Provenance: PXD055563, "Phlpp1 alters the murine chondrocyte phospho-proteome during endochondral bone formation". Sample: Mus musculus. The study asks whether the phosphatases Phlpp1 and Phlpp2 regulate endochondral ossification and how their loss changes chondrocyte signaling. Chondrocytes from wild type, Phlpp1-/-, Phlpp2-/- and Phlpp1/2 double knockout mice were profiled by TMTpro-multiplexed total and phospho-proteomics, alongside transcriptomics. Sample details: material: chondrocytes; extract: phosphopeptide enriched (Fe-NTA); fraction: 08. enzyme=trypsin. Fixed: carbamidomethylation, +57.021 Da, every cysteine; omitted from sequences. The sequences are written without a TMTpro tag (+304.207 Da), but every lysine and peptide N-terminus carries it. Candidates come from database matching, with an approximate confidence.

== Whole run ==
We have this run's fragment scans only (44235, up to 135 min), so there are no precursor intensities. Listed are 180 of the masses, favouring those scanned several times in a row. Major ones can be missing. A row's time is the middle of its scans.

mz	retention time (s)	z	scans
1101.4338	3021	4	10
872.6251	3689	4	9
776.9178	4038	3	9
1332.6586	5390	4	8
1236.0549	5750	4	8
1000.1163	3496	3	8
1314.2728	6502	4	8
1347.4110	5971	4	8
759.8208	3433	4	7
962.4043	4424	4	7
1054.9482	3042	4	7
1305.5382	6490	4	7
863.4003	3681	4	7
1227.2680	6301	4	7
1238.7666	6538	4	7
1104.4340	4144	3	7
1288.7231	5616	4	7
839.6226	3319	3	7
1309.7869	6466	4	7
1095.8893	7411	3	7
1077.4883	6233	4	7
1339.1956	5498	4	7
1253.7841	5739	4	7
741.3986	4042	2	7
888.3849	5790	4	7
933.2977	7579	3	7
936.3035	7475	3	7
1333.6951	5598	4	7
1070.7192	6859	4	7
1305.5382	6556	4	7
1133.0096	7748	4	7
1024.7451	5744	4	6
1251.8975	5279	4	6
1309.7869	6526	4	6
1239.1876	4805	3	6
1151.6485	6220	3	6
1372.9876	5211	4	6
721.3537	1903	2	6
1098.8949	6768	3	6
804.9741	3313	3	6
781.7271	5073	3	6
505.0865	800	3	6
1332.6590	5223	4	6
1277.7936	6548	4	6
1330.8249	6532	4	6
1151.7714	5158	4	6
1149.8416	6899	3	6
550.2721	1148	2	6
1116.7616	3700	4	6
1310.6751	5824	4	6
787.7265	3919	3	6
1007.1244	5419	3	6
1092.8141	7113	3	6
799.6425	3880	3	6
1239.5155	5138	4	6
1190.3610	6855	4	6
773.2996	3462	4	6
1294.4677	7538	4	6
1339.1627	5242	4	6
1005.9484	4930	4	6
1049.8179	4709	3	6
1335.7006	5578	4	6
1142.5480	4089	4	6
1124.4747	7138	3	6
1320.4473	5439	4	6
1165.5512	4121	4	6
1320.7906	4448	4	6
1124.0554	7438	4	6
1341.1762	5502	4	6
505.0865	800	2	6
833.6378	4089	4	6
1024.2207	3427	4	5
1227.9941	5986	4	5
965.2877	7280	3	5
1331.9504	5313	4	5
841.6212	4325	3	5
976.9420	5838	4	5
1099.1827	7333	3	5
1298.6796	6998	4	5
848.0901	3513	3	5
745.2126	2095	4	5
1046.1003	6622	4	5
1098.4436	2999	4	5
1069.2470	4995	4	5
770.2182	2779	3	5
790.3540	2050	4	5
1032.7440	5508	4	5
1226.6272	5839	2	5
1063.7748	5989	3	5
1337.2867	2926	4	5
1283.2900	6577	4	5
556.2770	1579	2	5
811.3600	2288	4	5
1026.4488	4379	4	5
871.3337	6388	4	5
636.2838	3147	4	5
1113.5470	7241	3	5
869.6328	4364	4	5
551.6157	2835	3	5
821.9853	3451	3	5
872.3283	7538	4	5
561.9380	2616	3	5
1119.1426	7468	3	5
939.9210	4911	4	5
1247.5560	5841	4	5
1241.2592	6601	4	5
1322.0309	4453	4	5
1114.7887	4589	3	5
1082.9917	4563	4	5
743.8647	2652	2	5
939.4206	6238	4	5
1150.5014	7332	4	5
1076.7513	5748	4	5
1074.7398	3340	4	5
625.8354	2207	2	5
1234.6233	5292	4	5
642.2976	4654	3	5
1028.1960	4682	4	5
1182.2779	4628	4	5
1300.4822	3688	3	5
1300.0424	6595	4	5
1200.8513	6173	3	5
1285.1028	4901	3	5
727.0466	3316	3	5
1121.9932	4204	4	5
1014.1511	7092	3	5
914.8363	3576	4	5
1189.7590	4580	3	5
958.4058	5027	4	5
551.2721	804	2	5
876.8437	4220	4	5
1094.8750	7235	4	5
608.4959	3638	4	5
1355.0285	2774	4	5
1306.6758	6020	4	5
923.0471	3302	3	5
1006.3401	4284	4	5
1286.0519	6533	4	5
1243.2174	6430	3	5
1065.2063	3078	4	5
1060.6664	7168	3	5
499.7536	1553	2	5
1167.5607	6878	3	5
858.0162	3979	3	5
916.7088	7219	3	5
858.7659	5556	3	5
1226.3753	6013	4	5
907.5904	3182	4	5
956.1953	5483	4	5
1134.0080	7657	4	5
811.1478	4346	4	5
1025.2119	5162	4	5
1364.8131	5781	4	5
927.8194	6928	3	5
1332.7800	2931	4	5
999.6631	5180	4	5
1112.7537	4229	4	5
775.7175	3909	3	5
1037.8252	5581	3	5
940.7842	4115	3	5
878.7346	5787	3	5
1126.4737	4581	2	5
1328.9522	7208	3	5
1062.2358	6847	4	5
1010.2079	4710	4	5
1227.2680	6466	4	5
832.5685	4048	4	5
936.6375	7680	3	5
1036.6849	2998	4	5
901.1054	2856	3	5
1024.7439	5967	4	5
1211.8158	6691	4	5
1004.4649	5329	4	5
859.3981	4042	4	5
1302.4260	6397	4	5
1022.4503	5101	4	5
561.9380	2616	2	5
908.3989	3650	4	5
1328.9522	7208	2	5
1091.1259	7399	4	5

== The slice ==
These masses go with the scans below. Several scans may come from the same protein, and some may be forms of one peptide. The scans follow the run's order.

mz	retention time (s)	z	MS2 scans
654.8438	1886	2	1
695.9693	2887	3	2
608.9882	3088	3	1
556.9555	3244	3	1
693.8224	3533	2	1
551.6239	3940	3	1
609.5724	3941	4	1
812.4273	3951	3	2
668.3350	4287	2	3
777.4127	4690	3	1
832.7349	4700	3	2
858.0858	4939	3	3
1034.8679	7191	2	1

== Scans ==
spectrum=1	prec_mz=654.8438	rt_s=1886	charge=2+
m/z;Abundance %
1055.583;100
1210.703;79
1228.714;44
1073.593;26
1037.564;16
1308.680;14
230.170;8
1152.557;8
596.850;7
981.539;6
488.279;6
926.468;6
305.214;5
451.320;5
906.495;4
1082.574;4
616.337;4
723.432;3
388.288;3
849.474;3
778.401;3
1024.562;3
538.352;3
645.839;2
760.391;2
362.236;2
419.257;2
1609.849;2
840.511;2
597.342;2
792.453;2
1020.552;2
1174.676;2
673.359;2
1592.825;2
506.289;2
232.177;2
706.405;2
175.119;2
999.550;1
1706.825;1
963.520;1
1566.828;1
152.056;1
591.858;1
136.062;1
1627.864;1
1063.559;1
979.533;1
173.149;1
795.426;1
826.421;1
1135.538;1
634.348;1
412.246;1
Potential peptides:
#1 GGS(ph)QGSK, probability 80%
#2 anything else, probability 20%
Source protein: 7SK snRNA methylphosphate capping enzyme (Mepce, Q8K3A9), if the peptide is right
Peaks accounted for:
intact tag	305.214
b1	362.236
b2	419.257
y1	451.320
b3-H3PO4	488.279
y2	538.352
b4-H3PO4	616.337
precursor-H2O++	645.839
b5-H3PO4	673.359
y4-NH3	706.405
y4	723.432
b6-H3PO4	760.391
y5-H3PO4	792.453
y6-H3PO4	849.474
precursor	1308.680

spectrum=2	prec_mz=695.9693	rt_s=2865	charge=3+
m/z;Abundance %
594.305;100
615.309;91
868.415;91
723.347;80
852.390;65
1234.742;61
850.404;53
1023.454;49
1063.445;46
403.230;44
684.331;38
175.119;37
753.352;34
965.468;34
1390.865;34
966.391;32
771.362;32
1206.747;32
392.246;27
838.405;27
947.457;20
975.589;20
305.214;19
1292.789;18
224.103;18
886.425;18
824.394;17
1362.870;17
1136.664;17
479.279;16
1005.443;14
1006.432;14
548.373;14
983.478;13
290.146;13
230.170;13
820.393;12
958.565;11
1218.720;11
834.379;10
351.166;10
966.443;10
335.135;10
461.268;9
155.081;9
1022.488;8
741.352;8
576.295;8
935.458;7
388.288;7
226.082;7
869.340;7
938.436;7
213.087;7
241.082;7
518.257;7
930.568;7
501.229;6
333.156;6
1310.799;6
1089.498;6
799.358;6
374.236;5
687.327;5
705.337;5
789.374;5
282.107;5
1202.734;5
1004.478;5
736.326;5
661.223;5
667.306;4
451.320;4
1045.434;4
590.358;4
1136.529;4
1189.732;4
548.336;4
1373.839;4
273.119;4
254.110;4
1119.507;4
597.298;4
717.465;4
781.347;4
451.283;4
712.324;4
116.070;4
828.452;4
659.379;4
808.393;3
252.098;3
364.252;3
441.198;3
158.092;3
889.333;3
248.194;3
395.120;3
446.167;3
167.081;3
Potential peptides:
#1 SSDEENGPPSS(ph)PDLDR, probability 98%
Source protein: Proline-rich AKT1 substrate 1 (Akt1s1, Q9D1F4)
Peaks accounted for:
GP internal	155.081
y1-NH3	158.092
y1	175.119
PD internal	213.087
y2-NH3	273.119
y2	290.146
intact tag	305.214
a1	364.252
b1	392.246
y3	403.230
PDLD internal	441.198
a2	451.283
b2-H2O	461.268
b2	479.279
y4-NH3	501.229
y4	518.257
b3-H2O	576.295
b3	594.305
y5-H2O	597.298
y5	615.309
PPSS(ph)PD internal	661.223
y6-H3PO4	684.331
b4-H2O	705.337
b4	723.347
y7-H3PO4	771.362
a5	824.394
b5-H2O	834.379
b5	852.390
y8-H3PO4	868.415
y7	869.340
y9-H3PO4	965.468
y8	966.391
b7-H2O	1005.443
b7-NH3	1006.432
y10-H3PO4	1022.488
b7	1023.454
y9-H2O	1045.434
y9	1063.445
y11-H3PO4	1136.529

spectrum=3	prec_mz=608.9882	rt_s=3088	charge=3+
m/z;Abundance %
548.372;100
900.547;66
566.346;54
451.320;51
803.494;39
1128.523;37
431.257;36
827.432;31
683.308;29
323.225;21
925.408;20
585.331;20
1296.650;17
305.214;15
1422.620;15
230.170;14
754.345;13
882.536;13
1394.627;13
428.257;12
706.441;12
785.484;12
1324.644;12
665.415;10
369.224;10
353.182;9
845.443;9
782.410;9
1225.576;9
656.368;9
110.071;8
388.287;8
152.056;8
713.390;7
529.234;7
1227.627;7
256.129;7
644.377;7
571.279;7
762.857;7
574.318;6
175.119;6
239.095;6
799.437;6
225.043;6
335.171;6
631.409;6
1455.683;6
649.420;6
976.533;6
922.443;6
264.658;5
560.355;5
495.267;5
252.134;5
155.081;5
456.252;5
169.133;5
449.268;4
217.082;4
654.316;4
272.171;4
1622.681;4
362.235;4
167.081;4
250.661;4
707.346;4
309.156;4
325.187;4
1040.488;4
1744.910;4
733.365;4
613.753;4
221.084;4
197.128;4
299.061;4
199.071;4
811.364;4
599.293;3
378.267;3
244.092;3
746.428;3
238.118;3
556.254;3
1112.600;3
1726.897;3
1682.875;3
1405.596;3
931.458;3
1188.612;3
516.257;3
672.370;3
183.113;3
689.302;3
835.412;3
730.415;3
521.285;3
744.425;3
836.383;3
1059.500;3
Potential peptides:
#1 GS(ph)PGAGNPPGTPK, probability 99%
Source protein: Zinc finger protein 608 (Znf608, Q56A10)
Peaks accounted for:
PG internal	155.081
PGT-H2O internal	238.118
PPG internal	252.134
PGT internal	256.129
intact tag	305.214
NPP internal	309.156
PPGT internal	353.182
b1	362.235
b2-H3PO4	431.257
y1	451.320
b2	529.234
y2	548.372
b4-H3PO4	585.331
y3-H2O	631.409
y3	649.420
b5-H3PO4	656.368
b4	683.308
y4	706.441
b6-H3PO4	713.390
b5	754.345
y5-H2O	785.484
y5	803.494
b6	811.364
b7-H3PO4	827.432
y6-H2O	882.536
y6	900.547
b7	925.408

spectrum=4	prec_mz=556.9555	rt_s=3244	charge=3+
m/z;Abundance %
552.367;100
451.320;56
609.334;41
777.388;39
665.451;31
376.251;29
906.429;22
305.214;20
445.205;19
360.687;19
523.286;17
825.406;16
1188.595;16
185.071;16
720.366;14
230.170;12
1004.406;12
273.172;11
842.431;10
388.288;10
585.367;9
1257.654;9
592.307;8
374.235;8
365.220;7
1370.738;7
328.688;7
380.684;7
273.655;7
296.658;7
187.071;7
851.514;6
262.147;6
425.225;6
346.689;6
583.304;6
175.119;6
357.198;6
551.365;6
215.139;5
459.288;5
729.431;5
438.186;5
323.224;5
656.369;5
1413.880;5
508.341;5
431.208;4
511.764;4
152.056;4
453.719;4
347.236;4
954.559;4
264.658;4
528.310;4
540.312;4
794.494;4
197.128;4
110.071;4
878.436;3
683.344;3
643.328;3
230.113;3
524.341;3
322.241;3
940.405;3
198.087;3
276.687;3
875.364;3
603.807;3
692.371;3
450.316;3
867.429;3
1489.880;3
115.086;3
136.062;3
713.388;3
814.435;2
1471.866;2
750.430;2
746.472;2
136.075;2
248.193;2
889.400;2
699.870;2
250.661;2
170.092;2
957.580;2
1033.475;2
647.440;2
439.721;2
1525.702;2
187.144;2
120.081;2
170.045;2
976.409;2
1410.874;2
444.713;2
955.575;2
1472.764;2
Potential peptides:
#1 AM(ox)S(ph)QGEITK, probability 99%
Source protein: Unconventional myosin-IXa (Myo9a, Q8C170)
Peaks accounted for:
GE internal	187.071
IT-CO internal	187.144
IT-H2O internal	197.128
IT internal	215.139
y2++	276.687
intact tag	305.214
b1	376.251
y1	451.320
b2-CH4SO	459.288
b2	523.286
y2	552.367
b3-H3PO4	592.307
y3-H2O	647.440
y3	665.451
b4-H3PO4	720.366
b5-H3PO4	777.388
y4	794.494
y5	851.514
b5	875.364
b6-H3PO4	906.429
b6-CH4SO	940.405
a6	976.409
b6	1004.406

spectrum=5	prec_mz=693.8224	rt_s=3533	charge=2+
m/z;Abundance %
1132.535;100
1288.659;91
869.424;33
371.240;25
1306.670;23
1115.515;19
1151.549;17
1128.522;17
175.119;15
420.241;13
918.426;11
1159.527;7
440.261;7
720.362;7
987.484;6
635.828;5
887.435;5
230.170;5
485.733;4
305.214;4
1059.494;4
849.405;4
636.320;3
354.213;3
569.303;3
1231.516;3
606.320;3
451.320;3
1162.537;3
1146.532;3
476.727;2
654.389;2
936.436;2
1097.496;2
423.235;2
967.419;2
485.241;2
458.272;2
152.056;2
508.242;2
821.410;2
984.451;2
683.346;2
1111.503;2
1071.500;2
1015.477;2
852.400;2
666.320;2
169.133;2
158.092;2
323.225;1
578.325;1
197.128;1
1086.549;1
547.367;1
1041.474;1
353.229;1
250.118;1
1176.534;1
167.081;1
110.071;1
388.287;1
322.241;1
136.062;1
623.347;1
Potential peptides:
#1 DWNES(ph)PVR, probability 99%
Source protein: Unconventional myosin-IXa (Myo9a, Q8C170)
Peaks accounted for:
y1-NH3	158.092
y1	175.119
intact tag	305.214
y3-H2O	353.229
y3-NH3	354.213
y3	371.240
b1	420.241
y4-H3PO4	440.261
y5-H3PO4	569.303
a2	578.325
b2	606.320
y6-H3PO4	683.346
b3	720.362
a4	821.410
b4	849.405
y7-H3PO4	869.424
b5-H3PO4	918.426
b6-H3PO4	1015.477

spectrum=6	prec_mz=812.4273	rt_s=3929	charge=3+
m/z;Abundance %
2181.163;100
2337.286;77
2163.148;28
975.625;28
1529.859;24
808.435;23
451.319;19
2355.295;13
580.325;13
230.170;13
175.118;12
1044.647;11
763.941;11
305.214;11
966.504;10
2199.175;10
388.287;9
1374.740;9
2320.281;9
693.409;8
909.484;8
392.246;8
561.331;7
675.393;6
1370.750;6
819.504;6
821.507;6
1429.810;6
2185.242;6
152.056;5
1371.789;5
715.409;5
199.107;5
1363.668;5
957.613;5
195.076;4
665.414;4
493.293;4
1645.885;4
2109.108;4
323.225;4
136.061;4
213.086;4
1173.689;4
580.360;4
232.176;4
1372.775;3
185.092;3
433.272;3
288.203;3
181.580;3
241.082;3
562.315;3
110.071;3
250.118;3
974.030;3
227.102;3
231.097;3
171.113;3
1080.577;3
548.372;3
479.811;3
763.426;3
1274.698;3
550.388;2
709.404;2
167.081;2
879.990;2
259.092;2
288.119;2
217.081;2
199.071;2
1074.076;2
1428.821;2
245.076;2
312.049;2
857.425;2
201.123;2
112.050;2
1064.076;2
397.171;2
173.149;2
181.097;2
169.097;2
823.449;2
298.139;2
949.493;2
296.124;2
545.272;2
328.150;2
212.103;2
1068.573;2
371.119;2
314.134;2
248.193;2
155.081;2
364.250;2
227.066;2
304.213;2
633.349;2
Potential peptides:
#1 STSIDTGPTES(ph)PASLKR, probability 95%
Source protein: Intersectin-1 (Itsn1, Q9Z0R4)
Peaks accounted for:
y1	175.118
y2++	304.213
intact tag	305.214
PTE internal	328.150
a1	364.250
b1	392.246
b2	493.293
b3-H2O	562.315
b3	580.325
a4	665.414
b4-H2O	675.393
b4	693.409
b5	808.435
b6	909.484
y6-H2O	957.613
b7	966.504
y6	975.625
y7-H3PO4	1044.647
y8-H3PO4	1173.689
y10-H3PO4	1371.789
y11-H3PO4	1428.821
y12-H3PO4	1529.859

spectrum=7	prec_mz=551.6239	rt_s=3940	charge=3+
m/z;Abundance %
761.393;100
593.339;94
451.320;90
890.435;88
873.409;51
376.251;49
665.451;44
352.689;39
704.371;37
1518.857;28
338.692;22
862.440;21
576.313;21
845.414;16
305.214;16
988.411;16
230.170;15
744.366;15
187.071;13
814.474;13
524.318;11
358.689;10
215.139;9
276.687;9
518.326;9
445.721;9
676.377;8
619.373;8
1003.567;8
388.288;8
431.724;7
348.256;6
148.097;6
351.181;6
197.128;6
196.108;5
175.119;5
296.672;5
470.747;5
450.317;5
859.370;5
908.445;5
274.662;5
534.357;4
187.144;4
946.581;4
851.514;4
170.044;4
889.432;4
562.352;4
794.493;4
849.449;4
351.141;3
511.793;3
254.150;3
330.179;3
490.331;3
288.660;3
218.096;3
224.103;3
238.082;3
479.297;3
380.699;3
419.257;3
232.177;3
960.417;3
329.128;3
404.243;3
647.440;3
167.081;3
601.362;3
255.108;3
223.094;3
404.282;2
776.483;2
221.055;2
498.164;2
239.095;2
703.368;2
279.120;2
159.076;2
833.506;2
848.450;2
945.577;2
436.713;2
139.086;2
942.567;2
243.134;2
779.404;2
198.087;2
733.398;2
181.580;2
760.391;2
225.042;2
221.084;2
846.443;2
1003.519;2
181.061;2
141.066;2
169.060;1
Compared with scan 4, this peptide measures about 15.99 Da lighter. The peaks in common include that scan's b1, y1, y2++, y3, y4 and y5. Shifted by that mass: scan 4's b5 to 859.370, b6 to 988.411.
Potential peptides:
#1 AMS(ph)QGEITK, probability 99%
Source protein: Unconventional myosin-IXa (Myo9a, Q8C170)
Peaks accounted for:
GE-CO internal	159.076
GE-H2O internal	169.060
GE internal	187.071
IT-CO internal	187.144
IT-H2O internal	197.128
IT internal	215.139
EI internal	243.134
y2++	276.687
intact tag	305.214
a1	348.256
b1	376.251
y1	451.320
a2	479.297
y2-H2O	534.357
b3-H3PO4	576.313
y3-H2O	647.440
y3	665.451
b4-H3PO4	704.371
b5-H3PO4	761.393
y4-H2O	776.483
y4	794.493
y5-H2O	833.506
y5	851.514
b5	859.370
b6-H3PO4	890.435
a6	960.417
b6	988.411
b7-H3PO4	1003.519

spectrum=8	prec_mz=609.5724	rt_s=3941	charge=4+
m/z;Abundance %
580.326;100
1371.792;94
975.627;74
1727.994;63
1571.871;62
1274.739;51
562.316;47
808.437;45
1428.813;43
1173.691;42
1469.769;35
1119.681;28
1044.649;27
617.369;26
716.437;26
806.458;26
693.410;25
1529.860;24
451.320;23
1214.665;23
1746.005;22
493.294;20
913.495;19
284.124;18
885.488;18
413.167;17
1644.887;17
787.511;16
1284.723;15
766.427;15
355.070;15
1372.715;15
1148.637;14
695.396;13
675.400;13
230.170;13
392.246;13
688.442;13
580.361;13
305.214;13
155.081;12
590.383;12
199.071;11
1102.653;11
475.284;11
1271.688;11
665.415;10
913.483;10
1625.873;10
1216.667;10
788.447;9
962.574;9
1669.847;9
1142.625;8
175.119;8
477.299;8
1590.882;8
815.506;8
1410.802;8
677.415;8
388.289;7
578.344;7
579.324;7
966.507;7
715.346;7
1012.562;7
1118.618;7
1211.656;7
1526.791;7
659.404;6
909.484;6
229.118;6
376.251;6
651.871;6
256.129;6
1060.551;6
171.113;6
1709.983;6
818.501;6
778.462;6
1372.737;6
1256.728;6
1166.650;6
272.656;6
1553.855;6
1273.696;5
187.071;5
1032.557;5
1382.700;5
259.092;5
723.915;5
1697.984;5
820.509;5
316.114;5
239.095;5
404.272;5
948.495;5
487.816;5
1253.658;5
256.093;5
Same neutral mass as scan 6, at another charge and at about the same time. Shared peaks include scan 6's b2, b3, b4, b5, b6, b7, y1 and y6.
Potential peptides:
#1 STSIDTGPTES(ph)PASLKR, probability 99%
Source protein: Intersectin-1 (Itsn1, Q9Z0R4)
Peaks accounted for:
GP internal	155.081
y1	175.119
ID internal	229.118
TGP internal	256.129
intact tag	305.214
b1	392.246
y4++	404.272
b2-H2O	475.284
b2	493.294
b3-H2O	562.316
b3	580.326
a4	665.415
b4-H2O	675.400
b4	693.410
b5	808.437
b6	909.484
b7-H2O	948.495
b7	966.507
y6	975.627
y7-H3PO4	1044.649
y7	1142.625
y8-H3PO4	1173.691
y8-H2O	1253.658
y9-H3PO4	1274.739
y10-H3PO4	1371.792
y9	1372.715
y11-H3PO4	1428.813
y10	1469.769
y11	1526.791
y12-H3PO4	1529.860
y13-H3PO4	1644.887

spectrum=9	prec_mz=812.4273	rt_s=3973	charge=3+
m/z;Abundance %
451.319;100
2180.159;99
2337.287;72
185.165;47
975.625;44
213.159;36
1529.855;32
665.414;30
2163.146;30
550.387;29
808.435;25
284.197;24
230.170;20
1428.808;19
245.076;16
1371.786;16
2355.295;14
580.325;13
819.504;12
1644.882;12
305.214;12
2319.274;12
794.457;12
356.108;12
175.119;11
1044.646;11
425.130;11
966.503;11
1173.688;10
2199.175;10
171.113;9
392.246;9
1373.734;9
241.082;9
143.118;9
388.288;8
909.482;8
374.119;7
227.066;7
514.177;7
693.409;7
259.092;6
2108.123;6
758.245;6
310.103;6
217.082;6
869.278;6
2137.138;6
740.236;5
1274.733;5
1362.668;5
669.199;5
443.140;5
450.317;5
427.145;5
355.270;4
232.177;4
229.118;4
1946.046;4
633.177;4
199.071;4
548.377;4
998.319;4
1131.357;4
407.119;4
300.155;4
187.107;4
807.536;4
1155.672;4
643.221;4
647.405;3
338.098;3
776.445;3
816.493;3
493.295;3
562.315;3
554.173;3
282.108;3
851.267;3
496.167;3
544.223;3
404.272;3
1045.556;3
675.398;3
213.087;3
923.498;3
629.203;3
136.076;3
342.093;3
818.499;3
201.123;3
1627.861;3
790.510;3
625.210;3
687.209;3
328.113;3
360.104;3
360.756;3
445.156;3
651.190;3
Same precursor as scan 6. Recurring here: scan 6's b2, b3, b4, b5, b6, b7, y1 and y6.
Potential peptides:
#1 STSIDTGPTES(ph)PASLKR, probability 98%
Source protein: Intersectin-1 (Itsn1, Q9Z0R4)
Peaks accounted for:
y1	175.119
intact tag	305.214
y3++	360.756
b1	392.246
y4++	404.272
b2	493.295
b3-H2O	562.315
b3	580.325
a4	665.414
b4-H2O	675.398
b4	693.409
y4-NH3	790.510
y4	807.536
b5	808.435
b6	909.482
b7	966.503
y6	975.625
y7-H3PO4	1044.646
b8-H2O	1045.556
y8-H3PO4	1173.688
y9-H3PO4	1274.733
b11-H3PO4	1362.668
y10-H3PO4	1371.786
y11-H3PO4	1428.808
y12-H3PO4	1529.855
y13-H3PO4	1644.882
y16-H3PO4	1946.046

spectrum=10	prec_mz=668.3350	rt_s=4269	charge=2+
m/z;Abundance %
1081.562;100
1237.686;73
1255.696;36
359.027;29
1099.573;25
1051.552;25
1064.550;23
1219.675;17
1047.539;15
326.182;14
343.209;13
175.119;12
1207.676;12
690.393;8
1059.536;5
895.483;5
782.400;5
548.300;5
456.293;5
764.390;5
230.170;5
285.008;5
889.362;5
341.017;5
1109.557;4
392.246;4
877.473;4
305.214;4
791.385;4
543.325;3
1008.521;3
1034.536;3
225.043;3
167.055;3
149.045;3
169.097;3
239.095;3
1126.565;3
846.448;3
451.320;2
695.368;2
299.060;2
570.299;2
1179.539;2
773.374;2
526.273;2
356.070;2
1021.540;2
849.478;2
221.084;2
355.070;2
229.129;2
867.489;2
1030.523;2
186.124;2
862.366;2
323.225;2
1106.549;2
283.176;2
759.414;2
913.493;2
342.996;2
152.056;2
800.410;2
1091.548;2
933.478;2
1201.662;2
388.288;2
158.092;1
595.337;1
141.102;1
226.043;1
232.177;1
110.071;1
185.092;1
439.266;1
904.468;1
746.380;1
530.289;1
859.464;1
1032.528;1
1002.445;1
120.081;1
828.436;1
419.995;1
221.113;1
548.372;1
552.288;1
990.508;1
Potential peptides:
#1 SSS(ph)FSLPAR, probability 80%
#2 SS(ph)SFSLPAR, probability 15%
Source protein: Protein FAM53B (Fam53b, Q8BGR5)
Fragments explained for the leading candidate:
immonium F	120.081
y1-NH3	158.092
y1	175.119
y2-NH3	229.129
intact tag	305.214
y3-NH3	326.182
y3	343.209
b1	392.246
y4-NH3	439.266
y4	456.293
y5	543.325
b3-H3PO4	548.300
y6	690.393
b4-H3PO4	695.368
y7-H3PO4	759.414
b5-H3PO4	782.400
y8-H3PO4	846.448
b5-H2O	862.366
b6-H3PO4	895.483

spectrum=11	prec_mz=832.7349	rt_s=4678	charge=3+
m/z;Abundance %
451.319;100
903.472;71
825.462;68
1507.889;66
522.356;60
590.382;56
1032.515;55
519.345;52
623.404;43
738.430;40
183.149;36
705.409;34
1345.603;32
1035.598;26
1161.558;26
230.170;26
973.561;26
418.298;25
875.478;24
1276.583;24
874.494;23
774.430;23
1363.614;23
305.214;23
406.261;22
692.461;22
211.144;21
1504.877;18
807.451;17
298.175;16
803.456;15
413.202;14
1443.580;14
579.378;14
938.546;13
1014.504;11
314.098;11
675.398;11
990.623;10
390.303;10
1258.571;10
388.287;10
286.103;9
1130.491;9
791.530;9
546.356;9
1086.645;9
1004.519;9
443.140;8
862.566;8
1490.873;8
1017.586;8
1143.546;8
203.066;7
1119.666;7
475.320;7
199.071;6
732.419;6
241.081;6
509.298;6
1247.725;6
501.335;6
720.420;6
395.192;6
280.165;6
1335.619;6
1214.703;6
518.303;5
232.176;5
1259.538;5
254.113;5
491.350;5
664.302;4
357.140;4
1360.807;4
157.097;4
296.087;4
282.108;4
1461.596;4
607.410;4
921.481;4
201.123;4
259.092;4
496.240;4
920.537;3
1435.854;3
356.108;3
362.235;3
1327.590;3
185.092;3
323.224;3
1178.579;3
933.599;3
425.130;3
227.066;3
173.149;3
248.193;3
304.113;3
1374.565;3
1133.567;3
Potential peptides:
#1 TIADS(ph)EEEDSPLSDTAK, probability 99%
Source protein: HAUS augmin-like complex, subunit 6 (Haus6, Q6NV99)
Peaks accounted for:
SP-CO internal	157.097
PL-CO internal	183.149
SP internal	185.092
LS internal	201.123
DS internal	203.066
PL internal	211.144
EE-H2O internal	241.081
EE internal	259.092
SPL-H2O internal	280.165
SDT-H2O internal	286.103
SPL internal	298.175
SDT internal	304.113
intact tag	305.214
b1	406.261
DSPL internal	413.202
y1	451.319
a2	491.350
b2-H2O	501.335
y7-H2O++	509.298
y7++	518.303
b2	519.345
y2	522.356
b3	590.382
y3	623.404
b4	705.409
y4-H2O	720.420
y4	738.430
b5-H3PO4	774.430
y5-H2O	807.451
y5	825.462
b6-H3PO4	903.472
y6-H2O	920.537
y6	938.546
y7-H2O	1017.586
b7-H3PO4	1032.515
y7	1035.598
b7	1130.491
b8-H3PO4	1161.558
b8	1259.538
b9-H3PO4	1276.583
b10-H3PO4	1363.614
b9	1374.565
b10-H2O	1443.580
b10	1461.596

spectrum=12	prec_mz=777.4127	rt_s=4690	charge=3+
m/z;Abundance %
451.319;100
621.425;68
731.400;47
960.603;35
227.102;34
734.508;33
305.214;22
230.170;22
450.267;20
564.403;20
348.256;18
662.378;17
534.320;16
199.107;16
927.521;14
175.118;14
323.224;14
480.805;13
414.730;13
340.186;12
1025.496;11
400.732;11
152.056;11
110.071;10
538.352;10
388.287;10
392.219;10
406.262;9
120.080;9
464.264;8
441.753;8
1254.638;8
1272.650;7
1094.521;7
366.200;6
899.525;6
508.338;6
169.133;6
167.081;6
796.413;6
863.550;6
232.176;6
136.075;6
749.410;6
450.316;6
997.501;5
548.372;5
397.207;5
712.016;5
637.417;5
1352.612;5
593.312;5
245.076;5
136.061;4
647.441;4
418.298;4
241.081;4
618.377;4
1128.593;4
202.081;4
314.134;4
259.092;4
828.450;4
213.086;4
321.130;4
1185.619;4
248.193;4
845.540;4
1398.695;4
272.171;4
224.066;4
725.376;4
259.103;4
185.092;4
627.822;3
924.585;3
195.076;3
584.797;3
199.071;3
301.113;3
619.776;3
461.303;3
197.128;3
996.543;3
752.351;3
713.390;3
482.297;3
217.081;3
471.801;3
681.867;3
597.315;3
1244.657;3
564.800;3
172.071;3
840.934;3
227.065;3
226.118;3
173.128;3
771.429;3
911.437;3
Potential peptides:
#1 TQQS(ph)PVSNGSPELGIK, probability 99%
Source protein: ETS-related transcription factor Elf-2 (Elf2, Q9JHC9)
Peaks accounted for:
SP-H2O internal	167.081
PV-CO internal	169.133
NG internal	172.071
SP internal	185.092
PV internal	197.128
PE-CO internal	199.107
SN internal	202.081
PE internal	227.102
SNG internal	259.103
intact tag	305.214
SPE internal	314.134
PEL internal	340.186
PELG internal	397.207
b1	406.262
y1	451.319
y6-H2O++	471.801
y6++	480.805
b2	534.320
y2	564.403
y3	621.425
b3	662.378
b4-H3PO4	731.400
y4	734.508
b5-H3PO4	828.450
y5-H2O	845.540
y5	863.550
b6-H3PO4	927.521
y6	960.603
a6	997.501
b6	1025.496
b7-H2O	1094.521
b8-H3PO4	1128.593
b9-H3PO4	1185.619
b10-H3PO4	1272.650
b10-H2O	1352.612

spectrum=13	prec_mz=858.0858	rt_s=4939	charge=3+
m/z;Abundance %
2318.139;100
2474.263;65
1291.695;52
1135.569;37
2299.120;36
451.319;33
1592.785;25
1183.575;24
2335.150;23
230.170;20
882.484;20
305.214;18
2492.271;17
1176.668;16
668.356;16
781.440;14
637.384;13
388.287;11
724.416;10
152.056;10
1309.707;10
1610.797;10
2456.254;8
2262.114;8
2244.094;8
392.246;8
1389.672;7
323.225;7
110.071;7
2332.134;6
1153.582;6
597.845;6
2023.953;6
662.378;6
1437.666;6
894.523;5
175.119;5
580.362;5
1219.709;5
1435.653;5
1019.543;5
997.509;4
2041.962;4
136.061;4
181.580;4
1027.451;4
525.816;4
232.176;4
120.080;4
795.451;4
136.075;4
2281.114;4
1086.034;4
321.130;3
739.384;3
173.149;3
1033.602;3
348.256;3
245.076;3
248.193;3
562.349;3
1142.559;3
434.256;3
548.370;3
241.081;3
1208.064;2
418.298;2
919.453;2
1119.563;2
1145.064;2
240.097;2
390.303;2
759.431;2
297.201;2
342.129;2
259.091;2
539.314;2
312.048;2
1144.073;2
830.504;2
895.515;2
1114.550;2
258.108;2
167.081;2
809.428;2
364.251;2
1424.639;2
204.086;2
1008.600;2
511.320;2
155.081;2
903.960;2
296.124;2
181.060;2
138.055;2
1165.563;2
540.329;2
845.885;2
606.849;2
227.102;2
Potential peptides:
#1 SFEILRGS(ph)DGEDSASGEK, probability 99%
Source protein: Separin (Espl1, P60330)
Peaks accounted for:
immonium F	120.080
intact tag	305.214
a1	364.251
b1	392.246
y1	451.319
a2	511.320
b6++	525.816
b2	539.314
y2-H2O	562.349
y2	580.362
y3	637.384
b3	668.356
y4	724.416
b11-H3PO4++	739.384
b4	781.440
y5	795.451
b12++	845.885
y6	882.484
b5	894.523
y15-H3PO4++	903.960
b15-H3PO4++	919.453
y7	997.509
b6-NH3	1033.602
y9-H2O	1165.563
b8-H3PO4	1176.668
y9	1183.575
b9-H3PO4	1291.695
b9	1389.672
y12-H3PO4	1424.639
b12-H3PO4	1592.785
b17-H3PO4	2023.953

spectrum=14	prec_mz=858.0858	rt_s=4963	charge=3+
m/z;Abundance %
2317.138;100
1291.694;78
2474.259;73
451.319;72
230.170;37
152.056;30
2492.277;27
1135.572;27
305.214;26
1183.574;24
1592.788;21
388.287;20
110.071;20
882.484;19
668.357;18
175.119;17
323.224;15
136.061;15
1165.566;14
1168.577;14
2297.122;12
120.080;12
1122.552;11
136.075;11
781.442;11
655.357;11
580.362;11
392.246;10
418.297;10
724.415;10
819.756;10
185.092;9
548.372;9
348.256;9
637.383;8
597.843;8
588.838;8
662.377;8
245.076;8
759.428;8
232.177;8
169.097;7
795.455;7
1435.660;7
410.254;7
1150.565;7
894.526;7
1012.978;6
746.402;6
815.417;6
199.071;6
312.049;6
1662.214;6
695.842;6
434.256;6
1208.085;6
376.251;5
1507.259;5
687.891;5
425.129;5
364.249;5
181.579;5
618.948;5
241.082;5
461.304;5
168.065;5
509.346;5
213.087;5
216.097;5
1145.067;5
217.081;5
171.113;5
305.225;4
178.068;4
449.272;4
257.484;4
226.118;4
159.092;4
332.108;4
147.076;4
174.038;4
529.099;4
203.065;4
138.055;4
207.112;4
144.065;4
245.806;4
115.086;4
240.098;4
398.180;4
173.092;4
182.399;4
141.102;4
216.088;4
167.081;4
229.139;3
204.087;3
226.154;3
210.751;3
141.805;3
The same precursor as scan 13 and at about the same time. The peaks in common include that scan's b5, y1, y2, y3, y4, y5, y6 and y9.
Potential peptides:
#1 SFEILRGS(ph)DGEDSASGEK, probability 98%
Source protein: Separin (Espl1, P60330)
Peaks accounted for:
immonium F	120.080
ASG internal	216.097
intact tag	305.214
EDS internal	332.108
a1	364.249
b1	392.246
y1	451.319
y2	580.362
b8-H3PO4++	588.838
y3	637.383
b3	668.357
y4	724.415
b4	781.442
y5	795.455
y6	882.484
b5	894.526
y9-H2O	1165.566
y9	1183.574
b9-H3PO4	1291.694
b12-H3PO4	1592.788

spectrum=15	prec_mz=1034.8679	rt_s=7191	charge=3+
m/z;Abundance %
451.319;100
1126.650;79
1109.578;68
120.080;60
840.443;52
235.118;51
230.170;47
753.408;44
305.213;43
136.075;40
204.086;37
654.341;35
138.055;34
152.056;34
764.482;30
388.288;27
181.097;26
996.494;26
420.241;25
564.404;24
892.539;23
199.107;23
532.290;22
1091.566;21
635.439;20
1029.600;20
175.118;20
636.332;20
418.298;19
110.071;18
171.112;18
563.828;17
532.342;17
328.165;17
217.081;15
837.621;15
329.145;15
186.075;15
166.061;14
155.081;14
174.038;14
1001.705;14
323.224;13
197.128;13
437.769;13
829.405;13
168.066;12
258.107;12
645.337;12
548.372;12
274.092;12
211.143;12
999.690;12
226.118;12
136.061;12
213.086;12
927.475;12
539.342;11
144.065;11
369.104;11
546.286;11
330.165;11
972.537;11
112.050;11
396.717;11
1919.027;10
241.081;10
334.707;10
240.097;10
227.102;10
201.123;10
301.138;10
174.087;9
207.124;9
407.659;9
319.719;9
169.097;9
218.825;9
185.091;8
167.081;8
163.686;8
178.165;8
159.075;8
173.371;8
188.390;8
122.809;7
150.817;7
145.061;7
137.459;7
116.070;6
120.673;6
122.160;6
Potential peptides:
#1 DSFVSSS(ph)LPTFFYIPHQEALK selected as M+1, probability 85%
#2 DSFVSSSLPT(ph)FFYIPHQEALK selected as M+1, probability 5%
Source protein: Unconventional myosin-IXa (Myo9a, Q8C170)
Fragments explained for the leading candidate:
immonium H	110.071
immonium F	120.080
immonium Y	136.075
PT-CO internal	171.112
PT-H2O internal	181.097
PT internal	199.107
PH-CO internal	207.124
LP internal	211.143
PH internal	235.118
QE-H2O internal	240.097
QE internal	258.107
intact tag	305.213
QEA internal	329.145
b1	420.241
y5-H2O++	437.769
y1	451.319
y7++	563.828
y2	564.404
y3	635.439
b3-H2O	636.332
b3	654.341
b4	753.408
y4	764.482
b5	840.443
y5	892.539
b6	927.475
b7-H3PO4	996.494
y6	1029.600
b8-H3PO4	1109.578
y7	1126.650

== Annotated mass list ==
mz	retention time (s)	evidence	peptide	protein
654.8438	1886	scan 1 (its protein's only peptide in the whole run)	GGS(ph)QGSK (uncertain)	Mepce, if the peptide is right (rests on one peptide)
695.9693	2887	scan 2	SSDEENGPPSS(ph)PDLDR	Akt1s1
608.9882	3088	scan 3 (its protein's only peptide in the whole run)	GS(ph)PGAGNPPGTPK	Znf608 (rests on one peptide)
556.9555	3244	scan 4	AM(ox)S(ph)QGEITK	Myo9a
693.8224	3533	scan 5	DWNES(ph)PVR	Myo9a
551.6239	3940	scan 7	AMS(ph)QGEITK	Myo9a
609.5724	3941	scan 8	STSIDTGPTES(ph)PASLKR	Itsn1
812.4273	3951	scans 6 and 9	STSIDTGPTES(ph)PASLKR	Itsn1
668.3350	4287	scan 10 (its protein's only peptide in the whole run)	SSS(ph)FSLPAR (site uncertain)	Fam53b (rests on one peptide)
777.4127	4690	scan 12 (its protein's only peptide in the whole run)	TQQS(ph)PVSNGSPELGIK	Elf2 (rests on one peptide)
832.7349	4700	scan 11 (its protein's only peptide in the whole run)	TIADS(ph)EEEDSPLSDTAK	Haus6 (rests on one peptide)
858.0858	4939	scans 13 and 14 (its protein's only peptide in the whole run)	SFEILRGS(ph)DGEDSASGEK	Espl1 (rests on one peptide)
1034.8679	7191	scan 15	DSFVSSS(ph)LPTFFYIPHQEALK selected as M+1 (site uncertain)	Myo9a

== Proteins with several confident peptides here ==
- Scans 4, 5, 7 and 15: 3 peptides of Unconventional myosin-IXa (Myo9a, Q8C170). These scans cover residues 1419-1439, 1734-1742 and 1946-1953 of its 2542 residues.